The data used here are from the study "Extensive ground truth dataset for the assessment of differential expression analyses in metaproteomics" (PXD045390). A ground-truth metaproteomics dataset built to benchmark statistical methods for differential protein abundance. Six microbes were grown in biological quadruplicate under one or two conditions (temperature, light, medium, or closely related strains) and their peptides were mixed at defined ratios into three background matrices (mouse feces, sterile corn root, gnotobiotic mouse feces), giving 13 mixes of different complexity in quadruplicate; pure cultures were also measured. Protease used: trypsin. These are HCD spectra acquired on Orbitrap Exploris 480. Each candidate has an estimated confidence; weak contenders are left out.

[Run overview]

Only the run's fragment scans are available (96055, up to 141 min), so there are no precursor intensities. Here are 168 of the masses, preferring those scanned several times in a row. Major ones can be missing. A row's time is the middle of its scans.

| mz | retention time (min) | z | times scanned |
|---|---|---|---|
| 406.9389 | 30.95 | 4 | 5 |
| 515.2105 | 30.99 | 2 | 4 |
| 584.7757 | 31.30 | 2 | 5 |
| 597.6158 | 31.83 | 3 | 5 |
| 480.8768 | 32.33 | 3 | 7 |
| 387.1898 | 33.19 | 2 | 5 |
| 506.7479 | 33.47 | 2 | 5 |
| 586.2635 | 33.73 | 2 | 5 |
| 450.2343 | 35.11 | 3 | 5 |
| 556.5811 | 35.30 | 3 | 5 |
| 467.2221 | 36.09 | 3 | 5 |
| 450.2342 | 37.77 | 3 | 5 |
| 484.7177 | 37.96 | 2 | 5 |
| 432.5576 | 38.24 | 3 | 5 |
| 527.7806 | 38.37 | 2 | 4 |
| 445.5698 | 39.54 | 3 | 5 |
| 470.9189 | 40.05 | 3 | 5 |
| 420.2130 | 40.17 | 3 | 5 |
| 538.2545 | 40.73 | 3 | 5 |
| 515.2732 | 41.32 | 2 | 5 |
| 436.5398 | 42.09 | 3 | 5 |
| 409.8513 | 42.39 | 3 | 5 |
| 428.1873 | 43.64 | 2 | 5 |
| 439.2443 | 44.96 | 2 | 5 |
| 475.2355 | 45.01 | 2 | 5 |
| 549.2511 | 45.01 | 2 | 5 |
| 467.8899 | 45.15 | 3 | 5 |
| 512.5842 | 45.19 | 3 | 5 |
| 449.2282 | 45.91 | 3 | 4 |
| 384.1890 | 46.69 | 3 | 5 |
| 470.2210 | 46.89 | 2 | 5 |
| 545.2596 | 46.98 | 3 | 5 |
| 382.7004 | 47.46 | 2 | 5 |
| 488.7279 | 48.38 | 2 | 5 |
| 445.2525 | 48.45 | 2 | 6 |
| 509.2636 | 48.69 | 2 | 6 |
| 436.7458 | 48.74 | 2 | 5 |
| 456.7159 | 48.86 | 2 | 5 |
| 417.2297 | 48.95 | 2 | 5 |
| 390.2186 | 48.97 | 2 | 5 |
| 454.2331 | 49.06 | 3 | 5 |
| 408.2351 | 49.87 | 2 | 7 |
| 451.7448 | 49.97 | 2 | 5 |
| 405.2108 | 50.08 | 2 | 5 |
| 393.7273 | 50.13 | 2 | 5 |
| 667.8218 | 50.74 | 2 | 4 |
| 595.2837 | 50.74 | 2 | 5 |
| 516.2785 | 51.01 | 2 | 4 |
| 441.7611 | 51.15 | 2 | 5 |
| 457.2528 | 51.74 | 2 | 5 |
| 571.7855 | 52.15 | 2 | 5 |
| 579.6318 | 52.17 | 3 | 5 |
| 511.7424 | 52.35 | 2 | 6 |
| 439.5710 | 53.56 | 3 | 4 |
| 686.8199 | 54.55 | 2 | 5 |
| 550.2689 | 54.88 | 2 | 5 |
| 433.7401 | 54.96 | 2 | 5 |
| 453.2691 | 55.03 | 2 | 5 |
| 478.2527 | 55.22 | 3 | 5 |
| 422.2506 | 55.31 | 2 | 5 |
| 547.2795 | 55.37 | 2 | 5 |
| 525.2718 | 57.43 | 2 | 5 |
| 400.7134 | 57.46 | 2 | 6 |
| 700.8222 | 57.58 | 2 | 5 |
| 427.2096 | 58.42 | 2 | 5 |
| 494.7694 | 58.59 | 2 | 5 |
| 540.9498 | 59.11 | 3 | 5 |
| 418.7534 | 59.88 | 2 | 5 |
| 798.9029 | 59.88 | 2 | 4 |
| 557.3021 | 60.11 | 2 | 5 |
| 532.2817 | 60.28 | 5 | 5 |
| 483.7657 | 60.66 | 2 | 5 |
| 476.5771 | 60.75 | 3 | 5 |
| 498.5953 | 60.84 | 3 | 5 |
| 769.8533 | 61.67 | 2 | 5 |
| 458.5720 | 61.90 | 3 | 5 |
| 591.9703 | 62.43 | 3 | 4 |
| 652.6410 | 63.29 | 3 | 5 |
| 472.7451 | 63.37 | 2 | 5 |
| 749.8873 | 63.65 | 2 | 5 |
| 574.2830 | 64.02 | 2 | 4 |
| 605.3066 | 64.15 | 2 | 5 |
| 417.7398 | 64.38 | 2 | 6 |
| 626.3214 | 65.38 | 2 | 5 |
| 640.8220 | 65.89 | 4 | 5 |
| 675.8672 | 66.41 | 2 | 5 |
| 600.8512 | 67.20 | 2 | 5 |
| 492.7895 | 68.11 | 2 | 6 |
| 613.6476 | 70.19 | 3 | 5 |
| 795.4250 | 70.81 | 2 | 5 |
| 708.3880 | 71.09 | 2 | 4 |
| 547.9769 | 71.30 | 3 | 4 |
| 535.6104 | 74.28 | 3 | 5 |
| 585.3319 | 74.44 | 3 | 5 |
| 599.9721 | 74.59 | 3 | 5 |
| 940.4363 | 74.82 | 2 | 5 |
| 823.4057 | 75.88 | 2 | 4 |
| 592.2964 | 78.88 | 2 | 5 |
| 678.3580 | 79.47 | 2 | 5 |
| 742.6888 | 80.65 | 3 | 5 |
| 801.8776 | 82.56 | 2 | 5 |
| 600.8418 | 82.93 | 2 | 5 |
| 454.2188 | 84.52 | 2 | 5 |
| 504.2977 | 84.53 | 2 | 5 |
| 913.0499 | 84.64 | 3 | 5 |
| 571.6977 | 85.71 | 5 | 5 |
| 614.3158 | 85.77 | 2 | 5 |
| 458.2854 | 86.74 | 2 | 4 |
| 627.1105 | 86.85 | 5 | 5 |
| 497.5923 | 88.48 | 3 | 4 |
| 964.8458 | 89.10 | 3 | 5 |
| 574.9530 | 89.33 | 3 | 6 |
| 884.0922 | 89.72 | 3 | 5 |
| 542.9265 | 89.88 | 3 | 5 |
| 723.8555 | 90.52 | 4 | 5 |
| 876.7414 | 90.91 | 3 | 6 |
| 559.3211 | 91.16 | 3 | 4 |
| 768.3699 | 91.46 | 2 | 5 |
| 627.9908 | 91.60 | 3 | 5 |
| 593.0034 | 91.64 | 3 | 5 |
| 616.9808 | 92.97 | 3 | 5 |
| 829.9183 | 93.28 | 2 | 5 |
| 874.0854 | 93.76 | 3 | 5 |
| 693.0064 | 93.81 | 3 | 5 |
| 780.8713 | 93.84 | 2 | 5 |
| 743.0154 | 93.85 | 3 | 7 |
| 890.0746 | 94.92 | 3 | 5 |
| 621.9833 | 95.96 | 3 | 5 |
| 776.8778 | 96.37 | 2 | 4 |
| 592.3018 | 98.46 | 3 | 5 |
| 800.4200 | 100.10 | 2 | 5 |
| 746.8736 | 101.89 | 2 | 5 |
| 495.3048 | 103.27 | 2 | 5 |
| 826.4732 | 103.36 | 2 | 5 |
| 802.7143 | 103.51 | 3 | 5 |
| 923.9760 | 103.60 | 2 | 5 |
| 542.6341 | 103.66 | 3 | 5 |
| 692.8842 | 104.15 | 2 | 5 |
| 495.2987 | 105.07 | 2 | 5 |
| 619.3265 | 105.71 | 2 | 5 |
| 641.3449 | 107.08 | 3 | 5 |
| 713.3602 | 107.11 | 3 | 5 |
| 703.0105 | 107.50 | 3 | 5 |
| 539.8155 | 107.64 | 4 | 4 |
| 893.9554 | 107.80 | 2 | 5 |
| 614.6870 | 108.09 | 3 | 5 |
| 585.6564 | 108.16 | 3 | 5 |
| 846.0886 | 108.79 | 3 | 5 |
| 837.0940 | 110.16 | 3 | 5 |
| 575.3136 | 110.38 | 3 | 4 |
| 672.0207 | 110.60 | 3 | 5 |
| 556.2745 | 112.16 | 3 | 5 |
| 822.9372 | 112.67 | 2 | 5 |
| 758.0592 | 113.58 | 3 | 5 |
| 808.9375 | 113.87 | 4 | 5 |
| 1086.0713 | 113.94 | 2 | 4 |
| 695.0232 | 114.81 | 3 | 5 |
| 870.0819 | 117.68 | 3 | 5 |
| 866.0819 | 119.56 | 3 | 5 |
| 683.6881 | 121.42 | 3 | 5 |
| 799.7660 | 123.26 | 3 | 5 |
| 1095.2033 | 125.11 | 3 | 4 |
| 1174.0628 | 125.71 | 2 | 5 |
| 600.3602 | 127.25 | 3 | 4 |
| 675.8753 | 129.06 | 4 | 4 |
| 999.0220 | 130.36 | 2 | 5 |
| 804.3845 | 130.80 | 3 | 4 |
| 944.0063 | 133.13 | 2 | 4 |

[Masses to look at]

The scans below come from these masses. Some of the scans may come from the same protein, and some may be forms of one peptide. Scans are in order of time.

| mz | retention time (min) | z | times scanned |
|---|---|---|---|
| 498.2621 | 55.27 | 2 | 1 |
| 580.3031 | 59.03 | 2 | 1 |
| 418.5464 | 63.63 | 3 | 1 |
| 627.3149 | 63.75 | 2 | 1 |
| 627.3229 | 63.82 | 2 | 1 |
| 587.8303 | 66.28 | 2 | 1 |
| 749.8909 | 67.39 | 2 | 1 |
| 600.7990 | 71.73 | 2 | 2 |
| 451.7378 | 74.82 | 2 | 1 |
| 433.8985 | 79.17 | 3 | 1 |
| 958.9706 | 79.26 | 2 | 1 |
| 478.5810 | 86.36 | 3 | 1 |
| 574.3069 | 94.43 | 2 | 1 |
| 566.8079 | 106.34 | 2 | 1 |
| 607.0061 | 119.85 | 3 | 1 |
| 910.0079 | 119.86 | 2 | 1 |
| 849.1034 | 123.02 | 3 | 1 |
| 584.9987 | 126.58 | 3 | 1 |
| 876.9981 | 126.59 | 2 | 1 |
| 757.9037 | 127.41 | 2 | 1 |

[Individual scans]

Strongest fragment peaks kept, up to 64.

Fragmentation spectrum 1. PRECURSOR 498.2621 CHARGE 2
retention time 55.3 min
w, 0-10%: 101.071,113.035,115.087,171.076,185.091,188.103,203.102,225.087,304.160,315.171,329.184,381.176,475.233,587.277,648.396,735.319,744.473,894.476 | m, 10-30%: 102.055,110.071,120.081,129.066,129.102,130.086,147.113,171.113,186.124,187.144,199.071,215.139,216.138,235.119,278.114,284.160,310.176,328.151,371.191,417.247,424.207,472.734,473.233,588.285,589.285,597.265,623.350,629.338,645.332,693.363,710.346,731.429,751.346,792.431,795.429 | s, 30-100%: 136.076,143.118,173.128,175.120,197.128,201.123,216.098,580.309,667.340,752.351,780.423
Peak assignments: 667.340 (y5) | 216.098 (b2) | 780.423 (y6) | 136.076 (imm(Y)) | 580.309 (y4) | 175.120 (y1) | 102.055 (imm(E)) | 417.247 (y3) | 199.071 (b2-NH3) | 894.476 (y7) | 304.160 (y2) | 188.103 (a2) | 329.184 (b3)
Proposed peptide: TNLSYIER
Estimated probability: 99%
Lower-ranked matches: -
Protein: Replication protein B (repBp12, Q1M5A1, Rhizobium johnstonii)

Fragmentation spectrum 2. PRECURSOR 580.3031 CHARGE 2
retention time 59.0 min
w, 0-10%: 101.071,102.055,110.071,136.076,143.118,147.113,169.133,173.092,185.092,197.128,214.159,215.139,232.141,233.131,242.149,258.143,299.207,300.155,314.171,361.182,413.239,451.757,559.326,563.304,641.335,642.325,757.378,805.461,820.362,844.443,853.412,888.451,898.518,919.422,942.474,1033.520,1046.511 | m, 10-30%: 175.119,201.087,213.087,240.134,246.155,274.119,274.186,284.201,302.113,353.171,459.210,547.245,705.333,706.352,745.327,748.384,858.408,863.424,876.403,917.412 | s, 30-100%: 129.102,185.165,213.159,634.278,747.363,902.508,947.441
Peak assignments: 947.441 (y9) | 185.165 (a2) | 213.159 (b2) | 634.278 (y6) | 747.363 (y7) | 246.155 (y2) | 876.403 (y8) | 175.119 (y1) | 201.087 (internal AE) | 547.245 (y5) | 1046.511 (y10) | 413.239 (b4) | 300.155 (internal VAE) | 314.171 (internal AEL) | 361.182 (y3) | 173.092 (internal AE-CO) | 102.055 (imm(E))
Proposed peptide: IVAELSADDAR
Estimated probability: 99%
Lower-ranked matches: -
Protein: Replication protein B (repBp12, Q1M5A1, Rhizobium johnstonii)

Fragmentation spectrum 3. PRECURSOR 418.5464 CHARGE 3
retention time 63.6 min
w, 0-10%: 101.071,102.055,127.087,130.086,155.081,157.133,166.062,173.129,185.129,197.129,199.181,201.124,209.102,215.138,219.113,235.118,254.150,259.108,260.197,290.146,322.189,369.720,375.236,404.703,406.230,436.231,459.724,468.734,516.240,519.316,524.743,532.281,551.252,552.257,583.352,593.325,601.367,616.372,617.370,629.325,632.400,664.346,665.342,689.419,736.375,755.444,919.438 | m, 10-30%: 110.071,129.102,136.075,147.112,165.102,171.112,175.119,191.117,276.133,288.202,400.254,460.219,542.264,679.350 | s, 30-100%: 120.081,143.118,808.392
Peak assignments: 120.081 (imm(F)) | 143.118 (a2) | 808.392 (y6) | 175.119 (y1) | 171.112 (b2) | 542.264 (y8^2) | 679.350 (y5) | 460.219 (y7-NH3^2) | 276.133 (internal FQ) | 459.724 (y7-H2O^2) | 102.055 (imm(E)) | 532.281 (y4) | 290.146 (y2) | 101.071 (imm(Q)) | 468.734 (y7^2) | 404.703 (y6^2)
Proposed peptide: GLFQEFNKDR
Estimated probability: 99%
Lower-ranked matches: -
Protein: Replication protein B (repBp12, Q1M5A1, Rhizobium johnstonii)

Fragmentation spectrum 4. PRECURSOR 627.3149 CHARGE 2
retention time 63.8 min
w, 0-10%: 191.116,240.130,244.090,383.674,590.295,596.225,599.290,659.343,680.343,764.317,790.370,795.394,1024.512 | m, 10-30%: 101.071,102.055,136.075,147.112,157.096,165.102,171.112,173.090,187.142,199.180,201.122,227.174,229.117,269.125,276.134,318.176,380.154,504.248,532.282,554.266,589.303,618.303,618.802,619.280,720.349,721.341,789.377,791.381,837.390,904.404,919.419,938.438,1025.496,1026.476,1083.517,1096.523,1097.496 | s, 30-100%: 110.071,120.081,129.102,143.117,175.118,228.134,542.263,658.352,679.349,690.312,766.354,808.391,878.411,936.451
The same neutral mass as scan 3, at another charge and at about the same time. Shared peaks include scan 3's b2, y1, y4, y5, y6 and y8^2.
Peak assignments: 120.081 (imm(F)) | 808.391 (y6) | 542.263 (y8^2) | 936.451 (y7) | 143.117 (a2) | 175.118 (y1) | 679.349 (y5) | 1083.517 (y8) | 171.112 (b2) | 532.282 (y4) | 618.802 (precursor-NH3^2) | 919.419 (y7-NH3) | 101.071 (imm(Q)) | 102.055 (imm(E)) | 318.176 (b3) | 590.295 (y9-NH3^2)
Proposed peptide: GLFQEFNKDR
Estimated probability: 99%
Lower-ranked matches: -
Protein: Replication protein B (repBp12, Q1M5A1, Rhizobium johnstonii)
Likely co-fragmented peptide: GVAFSAMGTAGQR, 2+, precursor 626.81. Ions: 157.096 (b2) | 228.134 (b3) | 589.303 (y6) | 791.381 (y8) | 878.411 (y9) | 1096.523 (y11)

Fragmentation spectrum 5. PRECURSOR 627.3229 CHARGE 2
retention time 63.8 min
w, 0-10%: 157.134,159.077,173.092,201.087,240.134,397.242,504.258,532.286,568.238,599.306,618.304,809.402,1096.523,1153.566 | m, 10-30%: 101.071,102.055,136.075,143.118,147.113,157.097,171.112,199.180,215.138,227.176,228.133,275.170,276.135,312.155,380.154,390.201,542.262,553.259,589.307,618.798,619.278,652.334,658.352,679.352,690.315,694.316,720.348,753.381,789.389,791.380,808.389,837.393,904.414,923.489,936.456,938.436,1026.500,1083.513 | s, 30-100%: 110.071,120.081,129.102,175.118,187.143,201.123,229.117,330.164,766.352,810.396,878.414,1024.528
Peak assignments: 810.396 (y8) | 229.117 (b2) | 201.123 (a2) | 1024.528 (y10) | 129.102 (y1-H2O) | 330.164 (b3) | 923.489 (y9) | 553.259 (y5) | 312.155 (b3-H2O) | 275.170 (y3) | 147.113 (y1) | 753.381 (y7) | 136.075 (imm(Y)) | 652.334 (y6) | 102.055 (imm(E)) | 390.201 (y4) | 618.304 (precursor-NH3^2) | 504.258 (y10-NH3^2) | 1153.566 (y11)
Proposed peptide: VETLGTVYDGAK via the M+1 peak
Estimated probability: 90%
Lower-ranked matches: GLFQEFNKDR (5%)
More than one sequence is compatible with the scan.
Protein: Substrate binding glycine betaine/L-proline ABC transporter (otaC, Q1M855, Rhizobium johnstonii)
Likely co-fragmented peptide: GVAFSAMGTAGQR, 2+, precursor 626.81. Ions: 157.097 (b2) | 175.118 (y1) | 228.133 (b3) | 532.286 (y5) | 589.307 (y6) | 720.348 (y7) | 791.380 (y8) | 878.414 (y9) | 1096.523 (y11)

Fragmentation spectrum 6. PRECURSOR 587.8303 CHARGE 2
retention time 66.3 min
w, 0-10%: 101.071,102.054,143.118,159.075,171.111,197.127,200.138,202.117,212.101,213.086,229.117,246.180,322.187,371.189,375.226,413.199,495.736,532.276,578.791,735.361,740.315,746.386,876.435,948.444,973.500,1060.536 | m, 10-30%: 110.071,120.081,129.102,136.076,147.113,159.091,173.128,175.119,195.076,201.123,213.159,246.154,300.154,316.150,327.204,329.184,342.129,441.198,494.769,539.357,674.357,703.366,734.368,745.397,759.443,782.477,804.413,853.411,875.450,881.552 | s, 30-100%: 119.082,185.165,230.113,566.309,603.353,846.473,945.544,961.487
Peak assignments: 230.113 (b2) | 603.353 (y5) | 846.473 (y8) | 945.544 (y9) | 129.102 (y1-H2O) | 782.477 (y8-CH4SO) | 759.443 (y7) | 329.184 (b3) | 147.113 (y1) | 539.357 (y5-CH4SO) | 213.086 (b2-NH3) | 101.071 (imm(Q)) | 212.101 (b2-H2O) | 202.117 (a2)
Proposed peptide: TQVSGVPVM(+15.99)IK
Estimated probability: 99%
Lower-ranked matches: -
Protein: Replication protein B (repBp12, Q1M5A1, Rhizobium johnstonii)

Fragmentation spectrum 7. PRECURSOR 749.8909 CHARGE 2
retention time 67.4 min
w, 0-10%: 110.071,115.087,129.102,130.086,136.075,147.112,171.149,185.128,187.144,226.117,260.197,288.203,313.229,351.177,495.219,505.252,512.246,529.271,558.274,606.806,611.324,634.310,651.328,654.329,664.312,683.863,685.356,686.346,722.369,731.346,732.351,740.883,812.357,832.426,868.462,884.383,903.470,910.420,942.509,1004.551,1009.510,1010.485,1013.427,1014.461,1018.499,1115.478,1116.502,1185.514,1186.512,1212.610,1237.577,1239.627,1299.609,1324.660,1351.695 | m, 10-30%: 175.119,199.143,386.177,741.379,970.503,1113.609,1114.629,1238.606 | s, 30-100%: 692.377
Peak assignments: 692.377 (y12^2) | 1113.609 (y10) | 175.119 (y1) | 386.177 (b3) | 970.503 (b9) | 741.379 (precursor-NH3^2) | 1324.660 (b12) | 740.883 (precursor-H2O^2) | 512.246 (y4-NH3) | 529.271 (y4) | 832.426 (y7) | 903.470 (y8) | 654.329 (b12-NH3^2) | 185.128 (internal IA) | 942.509 (a9) | 683.863 (y12-NH3^2) | 226.117 (internal PQ)
Proposed peptide: DNRPIAGFVPQER
Estimated probability: 99%
Lower-ranked matches: -
Protein: Replication protein B (repBp12, Q1M5A1, Rhizobium johnstonii)

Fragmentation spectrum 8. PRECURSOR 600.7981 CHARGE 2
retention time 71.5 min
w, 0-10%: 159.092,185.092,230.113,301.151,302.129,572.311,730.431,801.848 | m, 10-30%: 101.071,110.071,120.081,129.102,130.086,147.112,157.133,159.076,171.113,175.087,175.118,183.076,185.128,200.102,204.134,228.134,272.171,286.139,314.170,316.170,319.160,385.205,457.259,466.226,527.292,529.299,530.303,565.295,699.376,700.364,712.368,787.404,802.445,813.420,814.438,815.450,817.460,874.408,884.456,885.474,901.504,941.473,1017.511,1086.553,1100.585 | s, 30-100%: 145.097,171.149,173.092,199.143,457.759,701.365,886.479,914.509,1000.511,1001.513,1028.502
Peak assignments: 145.097 (a2) | 1028.502 (y10) | 173.092 (b2) | 712.368 (y6) | 813.420 (y7) | 129.102 (y1-H2O) | 147.112 (y1) | 941.473 (y9) | 204.134 (y2) | 319.160 (y3) | 466.226 (y4) | 120.081 (imm(F)) | 565.295 (y5) | 884.456 (y8) | 130.086 (y1-NH3) | 301.151 (y3-H2O) | 230.113 (internal GAT) | 302.129 (y3-NH3)
Proposed peptide: TASGATFVFDGK
Estimated probability: 99%
Lower-ranked matches: -
Protein: Replication protein B (repBp12, Q1M5A1, Rhizobium johnstonii)

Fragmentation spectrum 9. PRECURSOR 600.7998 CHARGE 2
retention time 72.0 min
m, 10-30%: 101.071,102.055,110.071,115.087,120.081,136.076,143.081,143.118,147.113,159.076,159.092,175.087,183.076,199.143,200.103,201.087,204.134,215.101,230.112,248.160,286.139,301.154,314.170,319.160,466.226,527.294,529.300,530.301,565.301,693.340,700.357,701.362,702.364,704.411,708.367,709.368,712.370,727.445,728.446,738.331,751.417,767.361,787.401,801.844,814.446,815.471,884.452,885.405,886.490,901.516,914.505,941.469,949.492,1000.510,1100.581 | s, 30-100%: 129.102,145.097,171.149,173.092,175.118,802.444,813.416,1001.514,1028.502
The same precursor as scan 8 and at about the same time. The peaks in common include that scan's y3, y4, y5, y6, y7, y8, y9 and y10.
Peak assignments: 145.097 (a2) | 1028.502 (y10) | 173.092 (b2) | 129.102 (y1-H2O) | 813.416 (y7) | 712.370 (y6) | 120.081 (imm(F)) | 147.113 (y1) | 941.469 (y9) | 230.112 (internal GAT) | 204.134 (y2) | 466.226 (y4) | 319.160 (y3) | 565.301 (y5) | 301.154 (y3-H2O) | 884.452 (y8)
Proposed peptide: TASGATFVFDGK
Estimated probability: 99%
Lower-ranked matches: -
Protein: Replication protein B (repBp12, Q1M5A1, Rhizobium johnstonii)

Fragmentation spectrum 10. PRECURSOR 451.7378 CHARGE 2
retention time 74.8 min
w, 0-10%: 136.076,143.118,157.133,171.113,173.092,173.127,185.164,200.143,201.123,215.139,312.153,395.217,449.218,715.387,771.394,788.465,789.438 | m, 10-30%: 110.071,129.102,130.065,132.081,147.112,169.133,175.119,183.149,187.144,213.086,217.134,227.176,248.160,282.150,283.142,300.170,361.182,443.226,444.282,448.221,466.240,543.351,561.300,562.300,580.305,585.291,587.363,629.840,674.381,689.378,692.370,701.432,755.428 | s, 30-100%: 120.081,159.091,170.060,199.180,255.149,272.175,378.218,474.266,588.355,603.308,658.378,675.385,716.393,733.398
Peak assignments: 603.308 (y5) | 716.393 (y6) | 272.175 (a2) | 159.091 (imm(W)) | 474.266 (y4) | 175.119 (y1) | 361.182 (y3) | 300.170 (b2) | 443.226 (precursor-NH3^2)
Proposed peptide: WLELGER
Estimated probability: 99%
Lower-ranked matches: -
Protein: Replication protein B (repBp12, Q1M5A1, Rhizobium johnstonii)

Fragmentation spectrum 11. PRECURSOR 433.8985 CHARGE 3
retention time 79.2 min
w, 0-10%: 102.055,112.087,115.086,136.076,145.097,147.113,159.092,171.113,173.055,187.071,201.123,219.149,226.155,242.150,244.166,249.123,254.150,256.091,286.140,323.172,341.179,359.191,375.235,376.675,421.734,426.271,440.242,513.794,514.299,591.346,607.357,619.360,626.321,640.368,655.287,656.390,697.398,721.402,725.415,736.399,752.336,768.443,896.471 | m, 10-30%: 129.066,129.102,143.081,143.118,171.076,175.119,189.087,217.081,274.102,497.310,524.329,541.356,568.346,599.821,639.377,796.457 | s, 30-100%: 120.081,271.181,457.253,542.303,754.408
Peak assignments: 271.181 (y4^2) | 542.303 (y9^2) | 457.253 (y7^2) | 189.087 (a2) | 217.081 (b2) | 175.119 (y1) | 599.821 (y10^2) | 541.356 (y4) | 274.102 (b3) | 524.329 (y4-NH3) | 159.092 (imm(W)) | 421.734 (y6^2) | 242.150 (internal GIA) | 286.140 (internal DGI) | 514.299 (y8^2 iso1) | 513.794 (y8^2) | 112.087 (imm(R-NH3)) | 896.471 (y7-NH3) | 256.091 (b3-H2O)
Proposed peptide: TDGIAWDPLRR
Estimated probability: 99%
Lower-ranked matches: -
Protein: Polysaccharide deacetylase (pRL110068, Q1M6W9, Rhizobium johnstonii)

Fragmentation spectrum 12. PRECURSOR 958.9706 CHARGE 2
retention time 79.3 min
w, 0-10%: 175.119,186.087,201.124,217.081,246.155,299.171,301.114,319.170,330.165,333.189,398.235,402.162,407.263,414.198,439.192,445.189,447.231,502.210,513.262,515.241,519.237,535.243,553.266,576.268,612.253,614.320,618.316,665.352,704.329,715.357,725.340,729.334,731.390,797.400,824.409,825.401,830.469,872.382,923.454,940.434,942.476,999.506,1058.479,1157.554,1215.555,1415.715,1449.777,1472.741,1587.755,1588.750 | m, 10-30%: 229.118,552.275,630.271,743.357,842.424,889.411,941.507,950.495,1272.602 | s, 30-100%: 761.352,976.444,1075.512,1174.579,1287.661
Peak assignments: 1075.512 (y10) | 976.444 (y9) | 1174.579 (y11) | 1287.661 (y12) | 761.352 (y7) | 743.357 (b7) | 842.424 (b8) | 630.271 (b6) | 889.411 (y8) | 229.118 (b2) | 824.409 (b8-H2O) | 725.340 (b7-H2O) | 201.124 (a2) | 1472.741 (y14) | 402.162 (internal TDGQ) | 175.119 (y1) | 825.401 (b8-NH3) | 447.231 (y4) | 414.198 (internal DGQL) | 576.268 (y5) | 330.165 (b3) | 301.114 (internal DGQ) | 333.189 (y3) | 1058.479 (y10-NH3) | 872.382 (y8-NH3) | 246.155 (y2) | 1588.750 (y15 iso1) | 704.329 (y6) | 715.357 (a7) | 186.087 (internal GQ) | 1587.755 (y15) | 1415.715 (y13) | 502.210 (b5) | 299.171 (internal GQL) | 445.189 (b4) | 1157.554 (y11-NH3) | 217.081 (internal TD)
Proposed peptide: DLTDGQLVVSQGQENSAR
Estimated probability: 99%
Lower-ranked matches: -
Protein: Replication protein B (repBp12, Q1M5A1, Rhizobium johnstonii)

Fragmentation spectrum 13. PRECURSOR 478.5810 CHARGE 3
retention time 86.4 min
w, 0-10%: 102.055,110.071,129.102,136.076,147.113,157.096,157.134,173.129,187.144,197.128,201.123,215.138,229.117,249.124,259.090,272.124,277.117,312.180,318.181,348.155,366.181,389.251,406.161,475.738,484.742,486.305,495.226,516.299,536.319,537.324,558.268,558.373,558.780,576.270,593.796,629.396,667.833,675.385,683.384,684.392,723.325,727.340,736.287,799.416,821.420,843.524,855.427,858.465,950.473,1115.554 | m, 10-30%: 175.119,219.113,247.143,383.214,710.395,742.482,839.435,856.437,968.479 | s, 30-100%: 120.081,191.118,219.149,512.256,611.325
Peak assignments: none made
Proposed peptide: not identified
Seems to contain ions of: VFAFEEVVEAHR, 3+, precursor 478.24. Ions: 175.119 (y1) | 247.143 (b2) | 312.180 (y2) | 318.181 (b3) | 383.214 (y3) | 512.256 (y4) | 611.325 (y5) | 710.395 (y6) | 839.435 (y7) | 968.479 (y8) | 1115.554 (y9)

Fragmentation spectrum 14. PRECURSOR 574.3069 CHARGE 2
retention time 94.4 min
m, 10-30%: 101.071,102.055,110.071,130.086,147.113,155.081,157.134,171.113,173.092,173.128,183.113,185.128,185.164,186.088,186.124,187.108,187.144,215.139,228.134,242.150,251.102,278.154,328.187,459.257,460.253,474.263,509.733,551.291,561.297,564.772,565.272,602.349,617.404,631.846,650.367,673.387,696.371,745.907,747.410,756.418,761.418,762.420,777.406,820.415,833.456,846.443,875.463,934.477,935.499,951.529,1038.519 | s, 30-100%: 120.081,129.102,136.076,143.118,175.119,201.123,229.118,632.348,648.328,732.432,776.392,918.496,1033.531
Peak assignments: 201.123 (a2) | 229.118 (b2) | 1033.531 (y9) | 918.496 (y8) | 732.432 (y6) | 129.102 (y1-H2O) | 147.113 (y1) | 278.154 (y2) | 102.055 (imm(E)) | 130.086 (y1-NH3) | 617.404 (y5)
Proposed peptide: IDGEDLLIMK via the M+1 peak
Estimated probability: 85%
Lower-ranked matches: -
Protein: Co-chaperonin GroES (groES, B5ZRD7, Rhizobium leguminosarum)
Likely co-fragmented peptide: AVAALEQYVQSSGLER, 3+, precursor 574.30. Ions: 171.113 (b2) | 175.119 (y1) | 242.150 (b3) | 474.263 (y4) | 561.297 (y5) | 648.328 (y6) | 776.392 (y7) | 875.463 (y8) | 1038.519 (y9)

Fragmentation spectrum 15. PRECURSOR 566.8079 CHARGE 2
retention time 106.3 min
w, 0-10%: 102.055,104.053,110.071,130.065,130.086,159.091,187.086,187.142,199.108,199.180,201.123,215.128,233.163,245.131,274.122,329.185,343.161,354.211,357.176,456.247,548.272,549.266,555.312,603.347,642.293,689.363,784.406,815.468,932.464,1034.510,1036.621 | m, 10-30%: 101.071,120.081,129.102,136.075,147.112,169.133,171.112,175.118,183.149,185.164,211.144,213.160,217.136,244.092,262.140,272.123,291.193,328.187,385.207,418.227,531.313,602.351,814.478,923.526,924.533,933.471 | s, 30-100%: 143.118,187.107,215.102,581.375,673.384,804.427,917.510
Peak assignments: 187.107 (a2) | 215.102 (b2) | 804.427 (y8) | 143.118 (internal LG-CO) | 673.384 (y7) | 917.510 (y9) | 171.112 (internal LG) | 328.187 (b3) | 217.136 (internal IM-CO) | 602.351 (y6) | 418.227 (y4) | 185.164 (internal VI-CO) | 213.160 (internal VI) | 272.123 (internal GVD) | 129.102 (y1-H2O) | 531.313 (y5) | 385.207 (internal LGVD) | 147.112 (y1) | 262.140 (y2) | 245.131 (internal IM) | 104.053 (imm(M)) | 274.122 (internal MAA) | 130.086 (y1-NH3)
Proposed peptide: DVIMAALGVDK via the M+1 peak
Estimated probability: 99%
Lower-ranked matches: -
Protein: Replication protein B (repBp12, Q1M5A1, Rhizobium johnstonii)

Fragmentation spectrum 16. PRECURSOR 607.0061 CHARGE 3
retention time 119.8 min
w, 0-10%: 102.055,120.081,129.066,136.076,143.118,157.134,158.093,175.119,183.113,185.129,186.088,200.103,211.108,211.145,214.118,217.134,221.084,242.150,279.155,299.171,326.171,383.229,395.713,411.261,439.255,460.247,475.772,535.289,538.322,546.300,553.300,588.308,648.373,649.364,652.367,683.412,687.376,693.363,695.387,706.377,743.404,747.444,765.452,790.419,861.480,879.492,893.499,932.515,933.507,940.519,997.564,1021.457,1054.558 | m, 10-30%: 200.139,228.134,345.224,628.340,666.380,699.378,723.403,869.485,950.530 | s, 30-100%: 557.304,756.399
Peak assignments: 756.399 (y8) | 557.304 (y5) | 200.139 (a2) | 666.380 (b6) | 345.224 (y3) | 869.485 (y9) | 628.340 (y6) | 228.134 (b2) | 699.378 (y7) | 950.530 (b9) | 765.452 (b7) | 439.255 (internal PLDL) | 326.171 (internal PLD) | 879.492 (b8) | 933.507 (b9-NH3) | 538.322 (internal PLDLV) | 279.155 (y5^2) | 1054.558 (y11) | 652.367 (internal PLDLVN) | 932.515 (b9-H2O) | 175.119 (y1) | 214.118 (internal VN) | 940.519 (y10) | 648.373 (b6-H2O) | 242.150 (internal AIG) | 186.088 (internal NA) | 157.134 (internal AI-CO) | 158.093 (y1-NH3) | 747.444 (b7-H2O) | 861.480 (b8-H2O) | 185.129 (internal AI) | 299.171 (internal NAI) | 211.108 (b2-NH3) | 535.289 (b5-H2O) | 553.300 (b5) | 129.066 (internal GA) | 200.103 (internal GAA) | 211.145 (internal PL) | 460.247 (y4)
Proposed peptide: QVPLDLVNAIGAAPDIGR
Estimated probability: 99%
Lower-ranked matches: -
Protein: Replication protein B (repBp12, Q1M5A1, Rhizobium johnstonii)

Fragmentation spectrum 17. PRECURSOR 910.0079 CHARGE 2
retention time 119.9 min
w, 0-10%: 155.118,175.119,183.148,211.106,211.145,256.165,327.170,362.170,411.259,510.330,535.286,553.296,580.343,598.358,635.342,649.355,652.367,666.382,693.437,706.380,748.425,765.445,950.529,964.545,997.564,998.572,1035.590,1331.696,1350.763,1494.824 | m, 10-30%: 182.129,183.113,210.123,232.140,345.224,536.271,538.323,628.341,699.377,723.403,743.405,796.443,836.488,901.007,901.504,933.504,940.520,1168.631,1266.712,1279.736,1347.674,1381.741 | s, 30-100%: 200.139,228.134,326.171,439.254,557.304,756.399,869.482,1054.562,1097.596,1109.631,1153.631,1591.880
Same neutral mass as scan 16, at another charge and at about the same time. Shared peaks include scan 16's y3, y5, y6, y7, y8, y9, y10 and y11.
Peak assignments: 756.399 (y8) | 1054.562 (y11) | 200.139 (a2) | 1591.880 (y16) | 326.171 (internal PLD) | 869.482 (y9) | 557.304 (y5) | 1153.631 (y12) | 228.134 (b2) | 439.254 (internal PLDL) | 628.341 (y6) | 796.443 (y16^2) | 345.224 (y3) | 940.520 (y10) | 538.323 (internal PLDLV) | 901.504 (precursor-H2O^2 iso1) | 1266.712 (y13) | 1381.741 (y14) | 699.377 (y7) | 901.007 (precursor-H2O^2) | 933.504 (b9-NH3) | 210.123 (b2-H2O) | 536.271 (b5-NH3) | 232.140 (y2) | 649.355 (b6-NH3) | 666.382 (b6) | 652.367 (internal PLDLVN) | 183.148 (internal PL-CO) | 175.119 (y1) | 211.145 (internal PL) | 1494.824 (y15) | 535.286 (b5-H2O) | 765.445 (b7) | 748.425 (b7-NH3) | 211.106 (b2-NH3) | 950.529 (b9) | 553.296 (b5)
Proposed peptide: QVPLDLVNAIGAAPDIGR
Estimated probability: 99%
Lower-ranked matches: -
Protein: Replication protein B (repBp12, Q1M5A1, Rhizobium johnstonii)
Likely co-fragmented peptide: LAALTAGLPVAVPGVSIDR, 2+, precursor 910.53. Ions: 256.165 (b3) | 598.358 (b7) | 743.405 (y7) | 1109.631 (y11) | 1279.736 (y13) | 1350.763 (y14)

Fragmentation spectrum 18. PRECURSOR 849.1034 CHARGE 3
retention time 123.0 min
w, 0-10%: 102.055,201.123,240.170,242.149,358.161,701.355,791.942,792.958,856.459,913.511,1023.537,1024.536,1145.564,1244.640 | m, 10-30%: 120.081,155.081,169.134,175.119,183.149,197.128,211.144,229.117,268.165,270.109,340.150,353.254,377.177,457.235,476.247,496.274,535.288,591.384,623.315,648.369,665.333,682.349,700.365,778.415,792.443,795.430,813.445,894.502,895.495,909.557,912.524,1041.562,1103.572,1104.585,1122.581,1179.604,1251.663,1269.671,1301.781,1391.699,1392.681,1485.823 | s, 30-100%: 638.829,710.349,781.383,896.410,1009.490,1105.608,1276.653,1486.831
Peak assignments: 1276.653 (y12) | 896.410 (y8) | 1009.490 (y9) | 638.829 (y12^2) | 781.383 (y7) | 710.349 (y6) | 268.165 (internal PGL) | 155.081 (internal PG) | 1269.671 (b12) | 813.445 (b8) | 229.117 (internal VE) | 912.524 (b9) | 175.119 (y1) | 795.430 (b8-H2O) | 1391.699 (y13) | 1041.562 (b10) | 496.274 (internal PGLID) | 700.365 (b7) | 623.315 (y5) | 1179.604 (y11) | 340.150 (internal ELD-H2O) | 1122.581 (y10) | 682.349 (b7-H2O) | 377.177 (y3) | 1251.663 (b12-H2O) | 270.109 (internal DPG) | 120.081 (imm(F)) | 895.495 (b9-NH3) | 476.247 (y4) | 894.502 (b9-H2O) | 102.055 (imm(E)) | 201.123 (internal VE-CO) | 1024.536 (b10-NH3) | 1023.537 (b10-H2O) | 358.161 (internal ELD) | 242.149 (b2)
Proposed peptide: QLATGQTIVELDPGLIDASFVSDR
Estimated probability: 90%
Lower-ranked matches: -
Protein: Replication protein B (repBp12, Q1M5A1, Rhizobium johnstonii)

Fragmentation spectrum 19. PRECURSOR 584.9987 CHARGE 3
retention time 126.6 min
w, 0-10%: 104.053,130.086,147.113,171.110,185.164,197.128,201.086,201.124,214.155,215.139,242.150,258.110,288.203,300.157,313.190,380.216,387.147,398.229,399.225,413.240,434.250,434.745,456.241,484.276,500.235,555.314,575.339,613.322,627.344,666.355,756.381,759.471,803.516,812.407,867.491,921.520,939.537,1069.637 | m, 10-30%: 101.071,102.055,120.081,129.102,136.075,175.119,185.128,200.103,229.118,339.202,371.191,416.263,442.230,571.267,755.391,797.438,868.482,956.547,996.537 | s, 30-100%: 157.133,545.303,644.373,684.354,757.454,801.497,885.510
Peak assignments: 644.373 (y5) | 545.303 (y4) | 757.454 (y6) | 684.354 (b7) | 885.510 (y7) | 157.133 (a2) | 956.547 (y8) | 185.128 (b2) | 175.119 (y1) | 101.071 (imm(Q)) | 868.482 (b9) | 416.263 (y3) | 797.438 (b8) | 996.537 (b10) | 200.103 (internal AQ) | 102.055 (imm(E)) | 371.191 (internal EQI) | 229.118 (internal ID) | 442.230 (internal ELAQ) | 434.745 (y7-NH3^2) | 555.314 (b6) | 201.124 (internal ID-CO) | 288.203 (y2) | 300.157 (internal AID) | 413.240 (b4) | 1069.637 (y9) | 201.086 (internal AE) | 242.150 (internal QL) | 484.276 (b5) | 258.110 (internal EQ) | 214.155 (internal QL-CO) | 627.344 (y5-NH3)
Proposed peptide: LAIDAAELAQLVEQIR
Estimated probability: 99%
Lower-ranked matches: -
Protein: Replication protein B (repBp12, Q1M5A1, Rhizobium johnstonii)

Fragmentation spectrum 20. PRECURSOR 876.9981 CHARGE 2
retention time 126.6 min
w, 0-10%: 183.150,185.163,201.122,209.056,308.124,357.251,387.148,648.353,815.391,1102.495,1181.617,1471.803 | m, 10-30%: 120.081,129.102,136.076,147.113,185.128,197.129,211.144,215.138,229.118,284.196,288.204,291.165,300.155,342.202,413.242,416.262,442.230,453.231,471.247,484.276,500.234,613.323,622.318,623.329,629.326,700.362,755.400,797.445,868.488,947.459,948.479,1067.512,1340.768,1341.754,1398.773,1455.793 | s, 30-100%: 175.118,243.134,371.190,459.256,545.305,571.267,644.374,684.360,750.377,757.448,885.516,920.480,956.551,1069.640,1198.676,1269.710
The same neutral mass as scan 19, at another charge and at about the same time. Shared peaks include that scan's y2, y3, y4, y5, y6, y7, y8 and y9.
Peak assignments: 956.551 (y8) | 885.516 (y7) | 1198.676 (y10) | 1069.640 (y9) | 1269.710 (y11) | 545.305 (y4) | 243.134 (internal EL) | 644.374 (y5) | 371.190 (internal EQI) | 684.360 (b7) | 757.448 (y6) | 175.118 (y1) | 215.138 (internal EL-CO) | 185.128 (b2) | 1340.768 (y12) | 1455.793 (y13) | 442.230 (internal ELAQ) | 300.155 (internal AID) | 229.118 (internal ID) | 342.202 (internal LVE) | 484.276 (b5) | 288.204 (y2) | 416.262 (y3) | 413.242 (b4) | 797.445 (b8) | 868.488 (b9) | 201.122 (internal ID-CO)
Proposed peptide: LAIDAAELAQLVEQIR
Estimated probability: 99%
Lower-ranked matches: -
Protein: Replication protein B (repBp12, Q1M5A1, Rhizobium johnstonii)

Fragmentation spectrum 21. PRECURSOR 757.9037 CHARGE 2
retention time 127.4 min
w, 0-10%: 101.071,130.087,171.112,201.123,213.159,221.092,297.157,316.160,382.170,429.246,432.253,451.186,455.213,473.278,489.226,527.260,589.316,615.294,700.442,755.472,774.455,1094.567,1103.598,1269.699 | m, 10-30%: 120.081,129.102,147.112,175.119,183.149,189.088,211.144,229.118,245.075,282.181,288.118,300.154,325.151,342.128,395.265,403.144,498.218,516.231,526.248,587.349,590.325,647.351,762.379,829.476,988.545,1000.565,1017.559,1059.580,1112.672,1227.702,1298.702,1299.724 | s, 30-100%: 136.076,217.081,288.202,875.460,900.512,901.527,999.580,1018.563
Peak assignments: 900.512 (y8) | 999.580 (y9) | 217.081 (b2) | 288.202 (y2) | 829.476 (y7) | 403.144 (b4) | 175.119 (y1) | 516.231 (b5) | 189.088 (a2) | 288.118 (b3) | 1227.702 (y11) | 587.349 (y5) | 300.154 (internal ADL) | 1112.672 (y10) | 498.218 (b5-H2O) | 615.294 (b6) | 700.442 (y6)
Proposed peptide: SEADLVAELVAELR
Estimated probability: 99%
Lower-ranked matches: -
Protein: Polysaccharide deacetylase (pRL110068, Q1M6W9, Rhizobium johnstonii)
Likely co-fragmented peptide: DEPLAILDFPDIR, 2+, precursor 757.40. Ions: 245.075 (b2) | 342.128 (b3) | 455.213 (b4) | 526.248 (b5) | 647.351 (y5) | 762.379 (y6) | 875.460 (y7) | 988.545 (y8) | 1059.580 (y9)

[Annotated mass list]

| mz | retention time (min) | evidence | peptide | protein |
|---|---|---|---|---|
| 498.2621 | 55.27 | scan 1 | TNLSYIER | repBp12 |
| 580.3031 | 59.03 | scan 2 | IVAELSADDAR | repBp12 |
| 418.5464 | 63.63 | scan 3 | GLFQEFNKDR | repBp12 |
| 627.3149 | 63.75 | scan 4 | GLFQEFNKDR | repBp12 |
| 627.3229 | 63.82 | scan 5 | VETLGTVYDGAK via the M+1 peak | otaC |
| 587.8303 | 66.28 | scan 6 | TQVSGVPVM(+15.99)IK | repBp12 |
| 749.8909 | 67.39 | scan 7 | DNRPIAGFVPQER | repBp12 |
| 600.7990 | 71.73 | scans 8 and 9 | TASGATFVFDGK | repBp12 |
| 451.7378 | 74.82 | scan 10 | WLELGER | repBp12 |
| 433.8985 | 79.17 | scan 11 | TDGIAWDPLRR | Polysaccharide deacetylase (Q1M6W9) |
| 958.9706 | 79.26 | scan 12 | DLTDGQLVVSQGQENSAR | repBp12 |
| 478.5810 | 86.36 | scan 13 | unknown | - |
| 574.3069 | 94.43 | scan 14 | IDGEDLLIMK via the M+1 peak | groES |
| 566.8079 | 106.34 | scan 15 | DVIMAALGVDK via the M+1 peak | repBp12 |
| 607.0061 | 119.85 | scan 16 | QVPLDLVNAIGAAPDIGR | repBp12 |
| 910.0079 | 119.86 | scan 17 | QVPLDLVNAIGAAPDIGR | repBp12 |
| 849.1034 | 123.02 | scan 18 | QLATGQTIVELDPGLIDASFVSDR | repBp12 |
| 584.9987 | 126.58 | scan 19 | LAIDAAELAQLVEQIR | repBp12 |
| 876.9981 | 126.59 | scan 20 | LAIDAAELAQLVEQIR | repBp12 |
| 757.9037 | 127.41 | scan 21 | SEADLVAELVAELR | Polysaccharide deacetylase (Q1M6W9) |

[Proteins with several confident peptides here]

- Scans 1, 2, 3, 4, 6, 7, 8, 9, 10, 12, 15, 16, 17, 18, 19 and 20: 12 peptides of Replication protein B (repBp12, Q1M5A1, Rhizobium johnstonii). These scans cover residues 24-36, 64-103, 148-173, 188-198, 210-227, 230-236, 245-255, 284-294, 296-307 and 322-331 of its 333 residues.
- Scans 11 and 21: 2 peptides of Polysaccharide deacetylase (pRL110068, Q1M6W9, Rhizobium johnstonii). These scans cover residues 2-12 and 186-199 of its 250 residues.